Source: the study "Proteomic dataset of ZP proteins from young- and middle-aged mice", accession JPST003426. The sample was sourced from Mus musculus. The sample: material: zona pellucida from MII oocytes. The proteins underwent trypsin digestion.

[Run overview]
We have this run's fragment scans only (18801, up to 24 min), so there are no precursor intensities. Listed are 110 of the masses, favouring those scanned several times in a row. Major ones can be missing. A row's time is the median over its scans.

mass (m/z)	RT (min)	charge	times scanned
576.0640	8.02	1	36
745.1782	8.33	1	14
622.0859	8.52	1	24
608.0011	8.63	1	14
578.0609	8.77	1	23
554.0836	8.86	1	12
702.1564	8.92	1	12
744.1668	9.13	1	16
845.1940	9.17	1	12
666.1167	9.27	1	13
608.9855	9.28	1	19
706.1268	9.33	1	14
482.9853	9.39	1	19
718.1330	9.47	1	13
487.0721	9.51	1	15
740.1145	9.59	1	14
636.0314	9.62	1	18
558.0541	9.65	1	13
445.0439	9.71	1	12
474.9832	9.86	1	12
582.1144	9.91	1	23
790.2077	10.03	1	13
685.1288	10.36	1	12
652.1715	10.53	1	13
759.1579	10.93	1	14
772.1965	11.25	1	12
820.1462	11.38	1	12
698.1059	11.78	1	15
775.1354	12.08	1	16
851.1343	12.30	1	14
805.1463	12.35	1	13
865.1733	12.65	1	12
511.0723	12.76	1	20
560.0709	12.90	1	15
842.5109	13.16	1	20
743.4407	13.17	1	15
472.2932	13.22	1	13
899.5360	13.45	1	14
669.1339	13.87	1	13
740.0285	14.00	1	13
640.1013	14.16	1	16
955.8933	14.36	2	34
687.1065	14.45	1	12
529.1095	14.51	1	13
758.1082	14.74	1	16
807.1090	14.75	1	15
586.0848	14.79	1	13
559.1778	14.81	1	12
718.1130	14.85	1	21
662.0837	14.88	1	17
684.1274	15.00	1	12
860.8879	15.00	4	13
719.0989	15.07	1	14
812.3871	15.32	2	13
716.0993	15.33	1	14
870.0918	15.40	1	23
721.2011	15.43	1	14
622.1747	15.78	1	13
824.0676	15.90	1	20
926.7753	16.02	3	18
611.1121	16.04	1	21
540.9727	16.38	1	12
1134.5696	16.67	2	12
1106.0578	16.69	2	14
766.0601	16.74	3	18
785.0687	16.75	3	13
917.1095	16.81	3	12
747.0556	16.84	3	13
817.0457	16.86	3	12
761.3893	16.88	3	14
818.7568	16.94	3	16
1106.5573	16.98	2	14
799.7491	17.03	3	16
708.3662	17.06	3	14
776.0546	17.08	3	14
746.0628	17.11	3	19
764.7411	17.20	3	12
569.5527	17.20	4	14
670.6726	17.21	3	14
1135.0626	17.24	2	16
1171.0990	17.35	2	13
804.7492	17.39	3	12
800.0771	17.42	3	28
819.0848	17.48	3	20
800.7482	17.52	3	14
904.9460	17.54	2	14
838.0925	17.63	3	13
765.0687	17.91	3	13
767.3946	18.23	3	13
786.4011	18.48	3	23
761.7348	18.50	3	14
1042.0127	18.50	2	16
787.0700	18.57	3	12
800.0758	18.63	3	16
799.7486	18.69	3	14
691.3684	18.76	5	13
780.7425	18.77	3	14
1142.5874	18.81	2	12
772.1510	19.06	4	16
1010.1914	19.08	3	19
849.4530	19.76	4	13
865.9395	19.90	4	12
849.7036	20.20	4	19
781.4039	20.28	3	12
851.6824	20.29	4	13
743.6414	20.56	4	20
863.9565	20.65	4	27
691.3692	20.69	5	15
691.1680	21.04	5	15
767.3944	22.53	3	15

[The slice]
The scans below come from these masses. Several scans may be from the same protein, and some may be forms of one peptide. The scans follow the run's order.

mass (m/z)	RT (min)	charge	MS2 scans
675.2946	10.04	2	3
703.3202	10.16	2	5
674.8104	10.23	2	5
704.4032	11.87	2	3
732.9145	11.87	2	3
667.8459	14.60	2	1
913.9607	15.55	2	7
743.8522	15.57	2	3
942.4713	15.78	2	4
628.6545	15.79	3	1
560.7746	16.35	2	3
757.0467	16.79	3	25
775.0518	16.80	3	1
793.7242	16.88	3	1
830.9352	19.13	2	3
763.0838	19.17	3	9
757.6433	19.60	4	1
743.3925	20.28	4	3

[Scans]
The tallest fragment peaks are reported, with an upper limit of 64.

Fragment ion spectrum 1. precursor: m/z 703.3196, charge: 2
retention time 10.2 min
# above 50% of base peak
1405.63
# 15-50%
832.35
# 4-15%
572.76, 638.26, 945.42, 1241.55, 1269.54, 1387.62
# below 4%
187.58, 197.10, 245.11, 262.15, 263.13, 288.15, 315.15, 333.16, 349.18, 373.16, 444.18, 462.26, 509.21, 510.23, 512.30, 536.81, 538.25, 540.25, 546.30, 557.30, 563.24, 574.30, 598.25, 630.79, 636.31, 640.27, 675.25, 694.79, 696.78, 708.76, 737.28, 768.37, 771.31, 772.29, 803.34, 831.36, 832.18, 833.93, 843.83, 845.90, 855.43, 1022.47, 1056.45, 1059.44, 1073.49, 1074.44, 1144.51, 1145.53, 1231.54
First choice: FNAQLH[+57.0215]EC[+57.0215]SSR
Certainty: 0.90
Alternative assignments: none in contention
Protein: Zona pellucida sperm-binding protein 3 (Zp3, P10761)
Ion assignments: y2 (262.15) | y3 (349.18) | b4-NH3 (444.18) | y4 (509.21) | a5 (546.30) | y9++ (572.76) | b5 (574.30) | y5 (638.26) | p-NH3++ (694.79) | b6 (768.37) | y6 (832.35) | y7 (945.42) | y8-NH3 (1056.45) | y8 (1073.49) | y9 (1144.51) | b10 (1231.54) | y10-NH3 (1241.55) | p (1405.63)

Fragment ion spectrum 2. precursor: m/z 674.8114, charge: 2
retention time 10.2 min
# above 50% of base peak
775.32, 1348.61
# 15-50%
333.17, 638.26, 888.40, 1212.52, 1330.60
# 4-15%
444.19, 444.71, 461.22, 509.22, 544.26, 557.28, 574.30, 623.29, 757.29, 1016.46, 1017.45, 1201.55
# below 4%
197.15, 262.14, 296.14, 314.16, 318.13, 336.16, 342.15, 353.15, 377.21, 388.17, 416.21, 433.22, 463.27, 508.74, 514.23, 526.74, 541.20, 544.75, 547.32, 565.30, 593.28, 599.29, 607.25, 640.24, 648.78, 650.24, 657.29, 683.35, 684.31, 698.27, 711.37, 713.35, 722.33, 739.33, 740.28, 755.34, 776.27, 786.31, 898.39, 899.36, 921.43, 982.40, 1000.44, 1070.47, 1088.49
Compared with scan 1, the neutral mass is about 57.02 Da lighter. Recurring here: that scan's b5, y4 and y5. Shifted by that mass, divided by the ion's charge: scan 1's b6 to 711.37, y6 to 775.32, y7 to 888.40, y8 to 1016.46, y9++ to 544.26.
First choice: FNAQLHEC[+57.0215]SSR
Certainty: 0.99
Alternative assignments: none in contention
Protein: Zona pellucida sperm-binding protein 3 (Zp3, P10761)
Ion assignments: y6++ (388.17) | a4 (433.22) | b4-NH3 (444.19) | y7++ (444.71) | b4 (461.22) | y8++ (508.74) | y4 (509.22) | y9++ (544.26) | b5-NH3 (557.28) | b5 (574.30) | y5 (638.26) | b6 (711.37) | y6-H2O (757.29) | y6 (775.32) | y7 (888.40) | b8 (1000.44) | y8 (1016.46) | y9-NH3 (1070.47) | y10 (1201.55) | p (1348.61)

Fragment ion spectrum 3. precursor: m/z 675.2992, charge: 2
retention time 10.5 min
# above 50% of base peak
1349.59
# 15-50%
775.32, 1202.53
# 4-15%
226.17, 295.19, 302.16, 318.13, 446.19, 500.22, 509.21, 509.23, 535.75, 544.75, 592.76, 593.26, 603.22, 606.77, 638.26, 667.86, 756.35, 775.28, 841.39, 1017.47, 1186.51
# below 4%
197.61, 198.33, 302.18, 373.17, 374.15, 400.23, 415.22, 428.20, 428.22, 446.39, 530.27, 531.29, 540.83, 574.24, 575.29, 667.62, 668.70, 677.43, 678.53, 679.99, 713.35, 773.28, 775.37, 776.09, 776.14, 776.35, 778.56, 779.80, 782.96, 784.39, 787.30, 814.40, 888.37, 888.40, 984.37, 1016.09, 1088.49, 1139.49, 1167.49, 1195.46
Compared with scan 2, this peptide measures about 0.98 Da heavier. Recurring here: that scan's y4, y5, y6 and y7. Shifted by that mass, divided by the ion's charge: scan 2's b5 to 575.29, y8++ to 509.23, y9++ to 544.75, y10 to 1202.53.
First choice: FNAQ[+0.9840]LHEC[+57.0215]SSR
Certainty: 0.99
Alternative assignments: none in contention
Protein: Zona pellucida sperm-binding protein 3 (Zp3, P10761)
Ion assignments: y8-H2O++ (500.22) | y4 (509.21) | y8++ (509.23) | y9-H2O++ (535.75) | y9++ (544.75) | b5 (575.29) | y10-H2O++ (592.76) | y10-NH3++ (593.26) | y5 (638.26) | y6 (775.32) | b7 (841.39) | y7 (888.40) | y8 (1017.47) | y9 (1088.49) | y10 (1202.53)

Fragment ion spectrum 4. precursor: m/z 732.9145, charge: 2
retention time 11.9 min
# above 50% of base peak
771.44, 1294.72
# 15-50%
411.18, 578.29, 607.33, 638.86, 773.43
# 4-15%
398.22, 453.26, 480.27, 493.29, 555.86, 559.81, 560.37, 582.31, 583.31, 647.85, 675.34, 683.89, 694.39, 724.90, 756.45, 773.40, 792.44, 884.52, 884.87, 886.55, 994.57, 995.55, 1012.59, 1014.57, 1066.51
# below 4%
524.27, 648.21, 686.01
First choice: VAPANQIPDK[+57.0215]LNK
Certainty: 0.20
Alternative assignments: VAPANQIPD[+57.0215]KLNK (prob. 0.15)
The fragments leave the site open.
Protein: Zona pellucida sperm-binding protein 3 (Zp3, P10761), if the peptide is right
Ion assignments (best match): b5 (453.26) | y11-H2O++ (638.86) | b7 (694.39) | y6 (771.44) | b8-H2O (773.43) | y7 (884.52) | y8-H2O (994.57) | y8-NH3 (995.55) | y8 (1012.59) | y11 (1294.72)

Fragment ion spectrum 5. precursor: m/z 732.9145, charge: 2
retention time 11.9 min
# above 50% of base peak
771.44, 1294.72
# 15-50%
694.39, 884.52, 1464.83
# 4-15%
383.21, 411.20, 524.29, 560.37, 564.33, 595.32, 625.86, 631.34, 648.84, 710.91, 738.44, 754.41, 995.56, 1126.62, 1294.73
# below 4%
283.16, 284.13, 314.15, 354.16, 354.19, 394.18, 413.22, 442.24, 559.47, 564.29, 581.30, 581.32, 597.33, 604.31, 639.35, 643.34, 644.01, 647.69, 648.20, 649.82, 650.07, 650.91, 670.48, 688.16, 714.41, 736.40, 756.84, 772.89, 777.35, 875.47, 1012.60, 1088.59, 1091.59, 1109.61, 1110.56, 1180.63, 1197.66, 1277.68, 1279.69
First choice: VAPANQIPDK[+57.0215]LNK
Certainty: 0.40
Alternative assignments: VAPANQIPD[+57.0215]KLNK (prob. 0.35)
The fragments leave the site open.
Protein: Zona pellucida sperm-binding protein 3 (Zp3, P10761), if the peptide is right
Ion assignments (best match): internal-PANQ (411.20) | b6-NH3 (564.29) | b6 (581.30) | y11-NH3++ (639.35) | b7 (694.39) | y6-NH3 (754.41) | y6 (771.44) | y7 (884.52) | y8-NH3 (995.56) | y8 (1012.60) | b10 (1091.59) | y9-NH3 (1109.61) | y9 (1126.62) | y10-NH3 (1180.63) | y10 (1197.66) | y11-NH3 (1277.68) | y11 (1294.72)

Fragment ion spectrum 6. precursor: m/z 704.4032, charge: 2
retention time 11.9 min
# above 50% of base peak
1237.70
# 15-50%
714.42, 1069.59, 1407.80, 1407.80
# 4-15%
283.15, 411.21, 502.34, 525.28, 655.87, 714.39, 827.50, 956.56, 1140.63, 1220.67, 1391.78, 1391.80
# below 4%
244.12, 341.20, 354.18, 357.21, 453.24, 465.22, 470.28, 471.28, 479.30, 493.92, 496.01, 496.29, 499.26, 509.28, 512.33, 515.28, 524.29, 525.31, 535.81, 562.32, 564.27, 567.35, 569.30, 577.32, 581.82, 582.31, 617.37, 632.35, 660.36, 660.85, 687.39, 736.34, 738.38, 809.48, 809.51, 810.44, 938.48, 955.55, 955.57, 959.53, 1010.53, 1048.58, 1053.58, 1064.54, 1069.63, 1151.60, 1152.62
First choice: VAPANQIPDKLNK
Certainty: 0.99
Alternative assignments: none in contention
Protein: Zona pellucida sperm-binding protein 3 (Zp3, P10761)
Ion assignments: y2-NH3 (244.12) | y3-NH3 (357.21) | y4 (502.34) | b10-NH3++ (509.28) | b6-NH3 (564.27) | y5 (617.37) | y6 (714.42) | y7-H2O (809.48) | y7 (827.50) | y8 (955.55) | y9 (1069.59) | y10 (1140.63) | y11-NH3 (1220.67) | y11 (1237.70) | p (1407.80)

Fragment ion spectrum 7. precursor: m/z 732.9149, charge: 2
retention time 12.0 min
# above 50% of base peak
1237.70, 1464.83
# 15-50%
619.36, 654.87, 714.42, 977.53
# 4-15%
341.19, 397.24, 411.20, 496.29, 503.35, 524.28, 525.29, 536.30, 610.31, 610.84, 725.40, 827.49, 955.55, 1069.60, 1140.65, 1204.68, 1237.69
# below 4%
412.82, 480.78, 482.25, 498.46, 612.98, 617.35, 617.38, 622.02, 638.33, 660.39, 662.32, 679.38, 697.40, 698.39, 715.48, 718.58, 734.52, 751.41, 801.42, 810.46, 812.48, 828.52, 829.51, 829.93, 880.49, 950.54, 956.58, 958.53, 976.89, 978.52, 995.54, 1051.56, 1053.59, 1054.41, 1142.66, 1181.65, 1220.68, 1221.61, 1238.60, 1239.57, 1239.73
Against scan 6, the neutral mass is about 57.02 Da heavier. Shared peaks include scan 6's y6, y7, y8, y9, y10 and y11.
First choice: [+57.0215]-VAPANQIPDKLNK
Certainty: 0.85
Alternative assignments: none in contention
Protein: Zona pellucida sperm-binding protein 3 (Zp3, P10761)
Ion assignments: internal-PANQI (524.28) | y11-NH3++ (610.84) | y5 (617.35) | y11++ (619.36) | b6 (638.33) | y12++ (654.87) | y6-NH3 (697.40) | y6 (714.42) | b7 (751.41) | y7-NH3 (810.46) | y7 (827.49) | y8 (955.55) | y9 (1069.60) | y10 (1140.65) | b11 (1204.68) | y11-NH3 (1220.68) | y11 (1237.69) | p (1464.83)

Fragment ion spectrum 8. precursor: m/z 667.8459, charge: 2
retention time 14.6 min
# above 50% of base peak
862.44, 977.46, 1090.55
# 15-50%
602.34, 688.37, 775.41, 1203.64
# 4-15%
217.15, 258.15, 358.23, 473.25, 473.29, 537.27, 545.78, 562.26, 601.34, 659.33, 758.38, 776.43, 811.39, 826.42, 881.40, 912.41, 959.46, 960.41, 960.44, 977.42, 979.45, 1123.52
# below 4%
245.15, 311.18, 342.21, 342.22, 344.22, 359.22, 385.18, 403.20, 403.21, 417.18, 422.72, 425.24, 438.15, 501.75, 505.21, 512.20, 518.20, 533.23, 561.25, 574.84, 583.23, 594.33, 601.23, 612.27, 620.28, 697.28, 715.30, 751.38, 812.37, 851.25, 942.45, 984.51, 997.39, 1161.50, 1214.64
First choice: MLLDSSSQNALR
Certainty: 0.99
Alternative assignments: none in contention
Protein: Zona pellucida sperm-binding protein 1 (Zp1, Q62005)
Ion assignments: y3-NH3 (342.21) | y8-H2O++ (422.72) | y4 (473.29) | y10++ (545.78) | y5 (601.34) | p-NH3++ (659.33) | y6 (688.37) | y7-NH3 (758.38) | y7 (775.41) | y8 (862.44) | y9-H2O (959.46) | y9-NH3 (960.44) | y9 (977.46) | y10 (1090.55) | y11 (1203.64)

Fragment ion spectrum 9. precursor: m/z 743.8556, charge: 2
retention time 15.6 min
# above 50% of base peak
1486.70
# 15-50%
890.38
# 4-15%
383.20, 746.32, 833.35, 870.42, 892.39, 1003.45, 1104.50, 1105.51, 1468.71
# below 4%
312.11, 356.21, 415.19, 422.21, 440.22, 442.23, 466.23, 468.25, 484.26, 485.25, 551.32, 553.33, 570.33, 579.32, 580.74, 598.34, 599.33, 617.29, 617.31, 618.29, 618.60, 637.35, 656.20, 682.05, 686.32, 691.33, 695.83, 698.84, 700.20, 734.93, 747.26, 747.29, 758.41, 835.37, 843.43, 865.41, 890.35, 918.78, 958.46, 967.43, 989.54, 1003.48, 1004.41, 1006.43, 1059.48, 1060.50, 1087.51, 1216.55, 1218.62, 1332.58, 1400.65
First choice: PGDLTLGSEGC[+57.0215]QPR
Certainty: 0.90
Alternative assignments: none in contention
Protein: Zona pellucida sperm-binding protein 3 (Zp3, P10761)
Ion assignments: y3-NH3 (383.20) | b5-H2O (466.23) | y13-H2O++ (686.32) | y6 (746.32) | y7 (833.35) | b9 (870.42) | y8 (890.38) | y9 (1003.45) | y10 (1104.50) | p (1486.70)

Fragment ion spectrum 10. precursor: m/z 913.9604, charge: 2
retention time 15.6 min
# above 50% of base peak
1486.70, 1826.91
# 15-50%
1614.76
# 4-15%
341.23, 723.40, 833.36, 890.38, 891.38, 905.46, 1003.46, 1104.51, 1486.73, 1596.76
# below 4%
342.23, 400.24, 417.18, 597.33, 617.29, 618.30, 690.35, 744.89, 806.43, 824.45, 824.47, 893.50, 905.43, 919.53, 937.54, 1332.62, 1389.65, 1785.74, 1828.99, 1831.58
Against scan 9, this peptide measures about 340.21 Da heavier. Recurring here: scan 9's y7, y8, y9 and y10.
First choice: LVQPGDLTLGSEGC[+57.0215]QPR
Certainty: 0.99
Alternative assignments: none in contention
Protein: Zona pellucida sperm-binding protein 3 (Zp3, P10761)
Ion assignments: y5 (617.29) | b7 (723.40) | b8-H2O (806.43) | b8 (824.45) | y7 (833.36) | y8 (890.38) | y8 13C (891.38) | p-NH3++ (905.46) | b9-H2O (919.53) | b9 (937.54) | y9 (1003.46) | y10 (1104.51) | y12 (1332.62) | y13 (1389.65) | y14 (1486.70) | y15-H2O (1596.76) | y15 (1614.76) | p (1826.91)

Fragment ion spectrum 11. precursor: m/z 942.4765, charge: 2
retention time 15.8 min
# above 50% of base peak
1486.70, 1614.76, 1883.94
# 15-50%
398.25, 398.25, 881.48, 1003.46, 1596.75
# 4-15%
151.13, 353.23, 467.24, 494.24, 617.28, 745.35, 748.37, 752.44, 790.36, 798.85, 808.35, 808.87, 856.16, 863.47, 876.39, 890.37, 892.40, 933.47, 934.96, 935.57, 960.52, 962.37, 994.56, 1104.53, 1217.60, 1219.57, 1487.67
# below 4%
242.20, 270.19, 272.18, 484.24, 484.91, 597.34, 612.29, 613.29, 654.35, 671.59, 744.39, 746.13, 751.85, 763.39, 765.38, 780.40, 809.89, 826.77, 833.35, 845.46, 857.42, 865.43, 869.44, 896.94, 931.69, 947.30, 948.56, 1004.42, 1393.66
Against scan 10, this peptide measures about 57.03 Da heavier. Shared peaks include that scan's y5, y7, y8, y9, y10, y14 and y15. Moved by the same mass: scan 10's b8 to 881.48, b9 to 994.56.
First choice: [+57.0215]-LVQPGDLTLGSEGC[+57.0215]QPR
Certainty: 0.85
Alternative assignments: none in contention
Protein: Zona pellucida sperm-binding protein 3 (Zp3, P10761)
Ion assignments: b3 (398.25) | internal-PGDLT (484.24) | y5 (617.28) | b7-NH3 (763.39) | y7 (833.35) | y16++ (857.42) | b8-H2O (863.47) | b8 (881.48) | y8 (890.37) | p-H2O++ (933.47) | b9 (994.56) | y9 (1003.46) | y10 (1104.53) | y11 (1217.60) | y14 (1486.70) | y15-H2O (1596.75) | y15 (1614.76) | p (1883.94)

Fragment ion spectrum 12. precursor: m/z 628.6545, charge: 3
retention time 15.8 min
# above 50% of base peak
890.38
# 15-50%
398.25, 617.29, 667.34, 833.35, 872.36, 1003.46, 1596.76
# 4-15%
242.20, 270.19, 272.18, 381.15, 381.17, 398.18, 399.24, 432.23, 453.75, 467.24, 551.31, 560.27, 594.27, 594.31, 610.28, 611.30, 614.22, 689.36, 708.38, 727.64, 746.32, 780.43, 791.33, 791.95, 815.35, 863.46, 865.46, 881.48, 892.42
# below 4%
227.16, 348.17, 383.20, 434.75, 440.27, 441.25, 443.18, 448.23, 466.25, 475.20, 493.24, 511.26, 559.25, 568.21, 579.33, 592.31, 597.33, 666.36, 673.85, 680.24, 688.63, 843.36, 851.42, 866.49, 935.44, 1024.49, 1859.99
Same neutral mass as scan 11, at another charge and at about the same time. Recurring here: that scan's b3, b8, y5, y7, y8 and y9.
First choice: [+57.0215]-LVQPGDLTLGSEGC[+57.0215]QPR
Certainty: 0.70
Alternative assignments: none in contention
Protein: Zona pellucida sperm-binding protein 3 (Zp3, P10761), if the peptide is right
Ion assignments: y3-NH3 (383.20) | b3 (398.25) | y4 (560.27) | internal-PGDLTL (597.33) | y5 (617.29) | b6 (667.34) | y6 (746.32) | b7 (780.43) | y7-H2O (815.35) | y7 (833.35) | b8-H2O (863.46) | y8-H2O (872.36) | b8 (881.48) | y8 (890.38) | y9 (1003.46) | y15-H2O (1596.76)

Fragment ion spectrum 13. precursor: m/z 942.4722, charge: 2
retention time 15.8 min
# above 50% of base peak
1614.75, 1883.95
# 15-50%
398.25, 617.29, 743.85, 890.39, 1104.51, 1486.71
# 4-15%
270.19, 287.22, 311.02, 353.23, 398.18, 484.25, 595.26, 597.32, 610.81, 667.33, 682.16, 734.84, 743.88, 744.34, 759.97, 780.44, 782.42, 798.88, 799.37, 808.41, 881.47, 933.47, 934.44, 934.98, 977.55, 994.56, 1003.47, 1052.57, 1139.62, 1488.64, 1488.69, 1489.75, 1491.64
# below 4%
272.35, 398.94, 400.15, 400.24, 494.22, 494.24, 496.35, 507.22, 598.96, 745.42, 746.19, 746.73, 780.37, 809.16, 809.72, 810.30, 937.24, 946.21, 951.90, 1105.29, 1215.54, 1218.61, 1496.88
Same precursor as scan 11 and at about the same time. Shared peaks include scan 11's b8, b9, y5, y8, y9, y10, y14 and y15.
First choice: [+57.0215]-LVQPGDLTLGSEGC[+57.0215]QPR
Certainty: 0.70
Alternative assignments: none in contention
Protein: Zona pellucida sperm-binding protein 3 (Zp3, P10761), if the peptide is right
Ion assignments: y3 (400.24) | y5 (617.29) | b6 (667.33) | y14-H2O++ (734.84) | y14++ (743.85) | b7 (780.44) | y15-H2O++ (798.88) | y15-NH3++ (799.37) | b8 (881.47) | y8 (890.39) | p-H2O++ (933.47) | b9 (994.56) | y9 (1003.47) | y10 (1104.51) | y14 (1486.71) | y15 (1614.75) | p (1883.95)

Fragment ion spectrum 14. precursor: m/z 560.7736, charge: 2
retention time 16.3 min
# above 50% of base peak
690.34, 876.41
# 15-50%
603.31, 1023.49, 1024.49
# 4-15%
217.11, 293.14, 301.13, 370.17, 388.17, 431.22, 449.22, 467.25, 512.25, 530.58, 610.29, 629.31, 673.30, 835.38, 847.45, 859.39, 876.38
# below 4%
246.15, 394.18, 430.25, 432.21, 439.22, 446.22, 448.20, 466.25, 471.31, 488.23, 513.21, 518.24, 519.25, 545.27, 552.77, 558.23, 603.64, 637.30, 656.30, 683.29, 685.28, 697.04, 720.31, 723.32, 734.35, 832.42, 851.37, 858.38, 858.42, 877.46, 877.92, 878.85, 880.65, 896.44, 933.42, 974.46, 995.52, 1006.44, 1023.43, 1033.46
First choice: PFWSHYQR
Certainty: 0.99
Alternative assignments: none in contention
Protein: Zona pellucida sperm-binding protein 1 (Zp1, Q62005)
Ion assignments: internal-SHY (388.17) | y3-NH3 (449.22) | y3 (466.25) | y7++ (512.25) | b4 (518.24) | y4 (603.31) | b5-H2O (637.30) | y5-NH3 (673.30) | y5 (690.34) | y6-H2O (858.42) | y6-NH3 (859.39) | y6 (876.41) | y7-NH3 (1006.44) | y7 (1023.49)

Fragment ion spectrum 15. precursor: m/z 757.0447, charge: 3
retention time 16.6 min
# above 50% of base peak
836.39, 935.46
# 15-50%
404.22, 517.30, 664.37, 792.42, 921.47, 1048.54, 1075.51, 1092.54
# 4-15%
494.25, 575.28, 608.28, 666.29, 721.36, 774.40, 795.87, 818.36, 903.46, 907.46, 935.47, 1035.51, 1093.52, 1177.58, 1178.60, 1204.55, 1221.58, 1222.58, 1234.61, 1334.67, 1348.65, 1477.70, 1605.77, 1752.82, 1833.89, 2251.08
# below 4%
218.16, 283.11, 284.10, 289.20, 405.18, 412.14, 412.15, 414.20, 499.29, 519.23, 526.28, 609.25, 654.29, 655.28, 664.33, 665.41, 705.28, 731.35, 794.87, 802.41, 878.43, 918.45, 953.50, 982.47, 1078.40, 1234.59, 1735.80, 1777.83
First choice: [+57.0215]-LGEHNINVLEGNEQFVNSAK
Certainty: 0.35
Alternative assignments: none in contention
Protein: Trypsin-4 (Try4, Q9R0T7) (or a close relative), if the peptide is right
Ion assignments: b5 (608.28) | b6 (721.36) | y10-H2O (1075.51) | y10 (1093.52) | y11-H2O (1204.55) | y11 (1222.58) | b16-NH3 (1833.89)

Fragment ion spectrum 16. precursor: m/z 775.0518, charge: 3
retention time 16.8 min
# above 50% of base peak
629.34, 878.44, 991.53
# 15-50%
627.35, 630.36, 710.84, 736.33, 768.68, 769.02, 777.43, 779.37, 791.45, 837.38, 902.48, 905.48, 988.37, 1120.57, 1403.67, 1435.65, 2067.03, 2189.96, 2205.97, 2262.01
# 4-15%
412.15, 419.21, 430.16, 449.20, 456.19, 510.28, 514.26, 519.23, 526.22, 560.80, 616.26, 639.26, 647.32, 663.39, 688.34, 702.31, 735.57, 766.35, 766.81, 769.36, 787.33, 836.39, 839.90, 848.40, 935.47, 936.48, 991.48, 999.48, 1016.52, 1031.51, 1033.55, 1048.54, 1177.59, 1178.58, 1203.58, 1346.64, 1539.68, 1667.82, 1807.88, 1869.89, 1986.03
First choice: GDRSSLYLVEGSGDSSGPSRPAK selected as M+1
Certainty: 0.35
Alternative assignments: none in contention
Protein: cDNA sequence BC034090 (BC034090, A0A087WP46), if the peptide is right
Ion assignments: b10++ (560.80) | b7 (779.37) | b9 (991.53) | b10 (1120.57) | b11 (1177.59)

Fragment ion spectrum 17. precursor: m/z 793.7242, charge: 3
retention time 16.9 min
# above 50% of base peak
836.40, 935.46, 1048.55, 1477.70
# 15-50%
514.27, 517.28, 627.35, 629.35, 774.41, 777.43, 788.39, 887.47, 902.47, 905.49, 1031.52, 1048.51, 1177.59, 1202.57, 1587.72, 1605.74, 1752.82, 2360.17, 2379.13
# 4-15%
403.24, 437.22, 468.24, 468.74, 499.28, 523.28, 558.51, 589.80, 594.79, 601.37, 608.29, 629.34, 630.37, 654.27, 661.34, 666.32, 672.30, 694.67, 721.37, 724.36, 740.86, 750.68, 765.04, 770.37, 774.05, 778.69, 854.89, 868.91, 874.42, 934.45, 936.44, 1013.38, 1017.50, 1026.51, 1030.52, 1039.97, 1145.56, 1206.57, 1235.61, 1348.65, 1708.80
First choice: unidentified

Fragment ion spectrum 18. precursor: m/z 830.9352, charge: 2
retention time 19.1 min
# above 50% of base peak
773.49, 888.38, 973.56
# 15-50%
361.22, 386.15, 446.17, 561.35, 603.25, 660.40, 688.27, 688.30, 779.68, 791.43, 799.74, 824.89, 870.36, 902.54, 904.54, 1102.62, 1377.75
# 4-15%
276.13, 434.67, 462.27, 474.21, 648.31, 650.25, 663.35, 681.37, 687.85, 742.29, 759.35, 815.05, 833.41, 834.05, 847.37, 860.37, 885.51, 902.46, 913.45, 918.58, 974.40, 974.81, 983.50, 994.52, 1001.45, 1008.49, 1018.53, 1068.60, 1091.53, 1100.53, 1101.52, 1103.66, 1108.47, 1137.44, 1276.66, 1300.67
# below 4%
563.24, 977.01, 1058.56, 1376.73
First choice: [+57.0215]-VEC[+57.0215]LEAELVVTVSR
Certainty: 0.55
Alternative assignments: VE[+57.0215]C[+57.0215]LEAELVVTVSR (prob. 0.20)
The fragments leave the site open.
Protein: Zona pellucida sperm-binding protein 3 (Zp3, P10761), if the peptide is right
Ion assignments (best match): y3 (361.22) | b3 (446.17) | y4 (462.27) | y5 (561.35) | y6 (660.40) | b5 (688.30) | y7 (773.49) | b7-H2O (870.36) | y8-NH3 (885.51) | b7 (888.38) | y8 (902.54) | y9 (973.56) | b8 (1001.45) | b9 (1100.53) | y10 (1102.62)

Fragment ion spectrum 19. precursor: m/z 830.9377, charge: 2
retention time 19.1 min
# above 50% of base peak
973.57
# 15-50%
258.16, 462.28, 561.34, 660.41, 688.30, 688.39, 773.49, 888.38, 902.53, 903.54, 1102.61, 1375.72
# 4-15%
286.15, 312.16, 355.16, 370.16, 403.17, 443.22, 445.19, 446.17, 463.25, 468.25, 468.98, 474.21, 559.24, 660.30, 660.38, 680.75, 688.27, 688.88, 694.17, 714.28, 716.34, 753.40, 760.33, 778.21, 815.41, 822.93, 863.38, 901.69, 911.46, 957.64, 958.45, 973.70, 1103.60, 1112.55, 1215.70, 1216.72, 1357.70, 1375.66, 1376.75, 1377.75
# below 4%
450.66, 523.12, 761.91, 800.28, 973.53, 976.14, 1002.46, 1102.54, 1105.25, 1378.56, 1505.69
First choice: [+57.0215]-VEC[+57.0215]LEAELVVTVSR
Certainty: 0.60
Alternative assignments: VE[+57.0215]C[+57.0215]LEAELVVTVSR (prob. 0.15)
The fragments leave the site open.
Protein: Zona pellucida sperm-binding protein 3 (Zp3, P10761), if the peptide is right
Ion assignments (best match): b3 (446.17) | y5 (561.34) | a5 (660.30) | y6 (660.41) | b5 (688.30) | y7 (773.49) | b7 (888.38) | y8 (902.53) | y8 13C (903.54) | y9 (973.57) | y10 (1102.61) | y11 (1215.70) | y12 (1375.72)

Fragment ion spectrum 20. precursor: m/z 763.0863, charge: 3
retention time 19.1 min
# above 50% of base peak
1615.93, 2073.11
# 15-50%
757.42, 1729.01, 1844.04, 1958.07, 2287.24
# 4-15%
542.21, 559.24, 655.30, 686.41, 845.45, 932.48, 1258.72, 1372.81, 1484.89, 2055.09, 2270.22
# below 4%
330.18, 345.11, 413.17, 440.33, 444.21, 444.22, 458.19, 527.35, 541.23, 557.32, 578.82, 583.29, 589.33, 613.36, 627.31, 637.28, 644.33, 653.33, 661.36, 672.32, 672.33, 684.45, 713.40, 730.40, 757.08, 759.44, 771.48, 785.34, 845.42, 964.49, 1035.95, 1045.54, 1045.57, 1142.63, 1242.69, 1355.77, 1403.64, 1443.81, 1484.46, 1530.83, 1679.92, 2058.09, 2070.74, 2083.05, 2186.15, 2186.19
First choice: TLDNDIMLIK[+57.0215]LSSP[+15.9949]VTLNAR
Certainty: 0.40
Alternative assignments: none in contention
Protein: trypsin (Try10, Q792Z1), if the peptide is right
Ion assignments: b4 (444.21) | internal-LDND (458.19) | b5-H2O (541.23) | b5-NH3 (542.21) | b5 (559.24) | a6 (644.33) | b6 (672.32) | y12++ (686.41) | p-H2O+++ (757.08) | p-NH3+++ (757.42) | y11 (1258.72) | y13 (1484.89) | y14 (1615.93) | y15 (1729.01) | y16 (1844.04) | y17 (1958.07) | y18-H2O (2055.09) | y18 (2073.11) | y19 (2186.19) | p (2287.24)

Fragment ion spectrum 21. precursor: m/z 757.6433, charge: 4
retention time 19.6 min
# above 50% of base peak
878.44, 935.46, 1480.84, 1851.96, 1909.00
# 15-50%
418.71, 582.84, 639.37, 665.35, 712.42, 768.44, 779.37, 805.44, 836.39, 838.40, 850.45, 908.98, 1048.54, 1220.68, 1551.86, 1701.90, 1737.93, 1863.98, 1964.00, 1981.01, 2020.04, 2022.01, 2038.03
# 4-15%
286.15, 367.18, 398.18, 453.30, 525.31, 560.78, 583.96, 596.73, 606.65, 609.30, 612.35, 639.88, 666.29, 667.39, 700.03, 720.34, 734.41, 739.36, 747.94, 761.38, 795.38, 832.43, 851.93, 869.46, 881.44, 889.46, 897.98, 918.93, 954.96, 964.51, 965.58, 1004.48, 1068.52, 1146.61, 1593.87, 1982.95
First choice: unassigned

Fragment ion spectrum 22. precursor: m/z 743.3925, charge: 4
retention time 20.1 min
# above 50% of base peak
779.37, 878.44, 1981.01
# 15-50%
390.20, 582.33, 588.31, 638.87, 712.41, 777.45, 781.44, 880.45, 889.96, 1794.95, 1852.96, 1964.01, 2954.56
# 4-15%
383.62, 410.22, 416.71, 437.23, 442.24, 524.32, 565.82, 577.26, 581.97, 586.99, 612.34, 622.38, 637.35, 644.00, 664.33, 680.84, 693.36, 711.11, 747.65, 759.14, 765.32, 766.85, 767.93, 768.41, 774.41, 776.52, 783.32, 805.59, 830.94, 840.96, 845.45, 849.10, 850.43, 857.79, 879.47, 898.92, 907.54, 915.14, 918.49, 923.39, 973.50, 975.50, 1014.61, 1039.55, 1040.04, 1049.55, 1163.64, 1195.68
First choice: LGEHNINVLEGNEQFIDAANIIKH[+57.0215]PK
Certainty: 0.15
Alternative assignments: LGEHNINVLEGNEQFIDAANIIK[+57.0215]HPK (prob. 0.10); LGEHNINVLEGNEQFID[+57.0215]AANIIKHPK (prob. 0.10)
The fragments leave the site open.
Protein: trypsin (Try10, Q792Z1), if the peptide is right
Ion assignments (best match): y10++ (582.33) | y11++ (638.87) | y12++ (712.41) | y13-NH3++ (767.93) | y14++ (840.96) | y22+++ (845.45) | b9-NH3 (973.50) | y10 (1163.64) | y15 (1794.95) | y17-NH3 (1964.01) | y17 (1981.01)

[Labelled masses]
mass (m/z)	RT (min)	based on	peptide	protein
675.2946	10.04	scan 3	FNAQ[+0.9840]LHEC[+57.0215]SSR	Zp3
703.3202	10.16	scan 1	FNAQLH[+57.0215]EC[+57.0215]SSR	Zp3
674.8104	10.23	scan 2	FNAQLHEC[+57.0215]SSR	Zp3
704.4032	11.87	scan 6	VAPANQIPDKLNK	Zp3
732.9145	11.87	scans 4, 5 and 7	[+57.0215]-VAPANQIPDKLNK	Zp3
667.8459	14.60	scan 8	MLLDSSSQNALR	Zp1
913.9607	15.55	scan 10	LVQPGDLTLGSEGC[+57.0215]QPR	Zp3
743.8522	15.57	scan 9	PGDLTLGSEGC[+57.0215]QPR	Zp3
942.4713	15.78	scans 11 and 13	[+57.0215]-LVQPGDLTLGSEGC[+57.0215]QPR	Zp3
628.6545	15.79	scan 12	[+57.0215]-LVQPGDLTLGSEGC[+57.0215]QPR (uncertain)	Zp3, if the peptide is right
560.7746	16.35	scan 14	PFWSHYQR	Zp1
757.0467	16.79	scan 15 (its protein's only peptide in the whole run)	[+57.0215]-LGEHNINVLEGNEQFVNSAK (only a guess)	Try4 (or a close relative), if the peptide is right (rests on one peptide)
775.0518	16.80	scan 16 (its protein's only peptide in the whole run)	GDRSSLYLVEGSGDSSGPSRPAK selected as M+1 (only a guess)	cDNA sequence BC034090 (A0A087WP46), if the peptide is right (rests on one peptide)
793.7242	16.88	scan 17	unassigned	-
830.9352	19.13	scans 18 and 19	[+57.0215]-VEC[+57.0215]LEAELVVTVSR (uncertain)	Zp3, if the peptide is right
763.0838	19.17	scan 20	TLDNDIMLIK[+57.0215]LSSP[+15.9949]VTLNAR (only a guess)	Try10, if the peptide is right
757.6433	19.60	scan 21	unassigned	-
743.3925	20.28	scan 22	LGEHNINVLEGNEQFIDAANIIKH[+57.0215]PK (only a guess)	Try10, if the peptide is right

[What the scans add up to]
- Scans 1, 2, 3, 6, 7, 9, 10 and 11: 4 peptides of Zona pellucida sperm-binding protein 3 (Zp3, P10761). These scans cover residues 65-81, 91-101 and 287-299 of its 424 residues. Scans 4, 5, 12, 13, 18 and 19 may belong here too.
- Scans 8 and 14: 2 peptides of Zona pellucida sperm-binding protein 1 (Zp1, Q62005). These scans cover residues 490-497 and 504-515 of its 623 residues.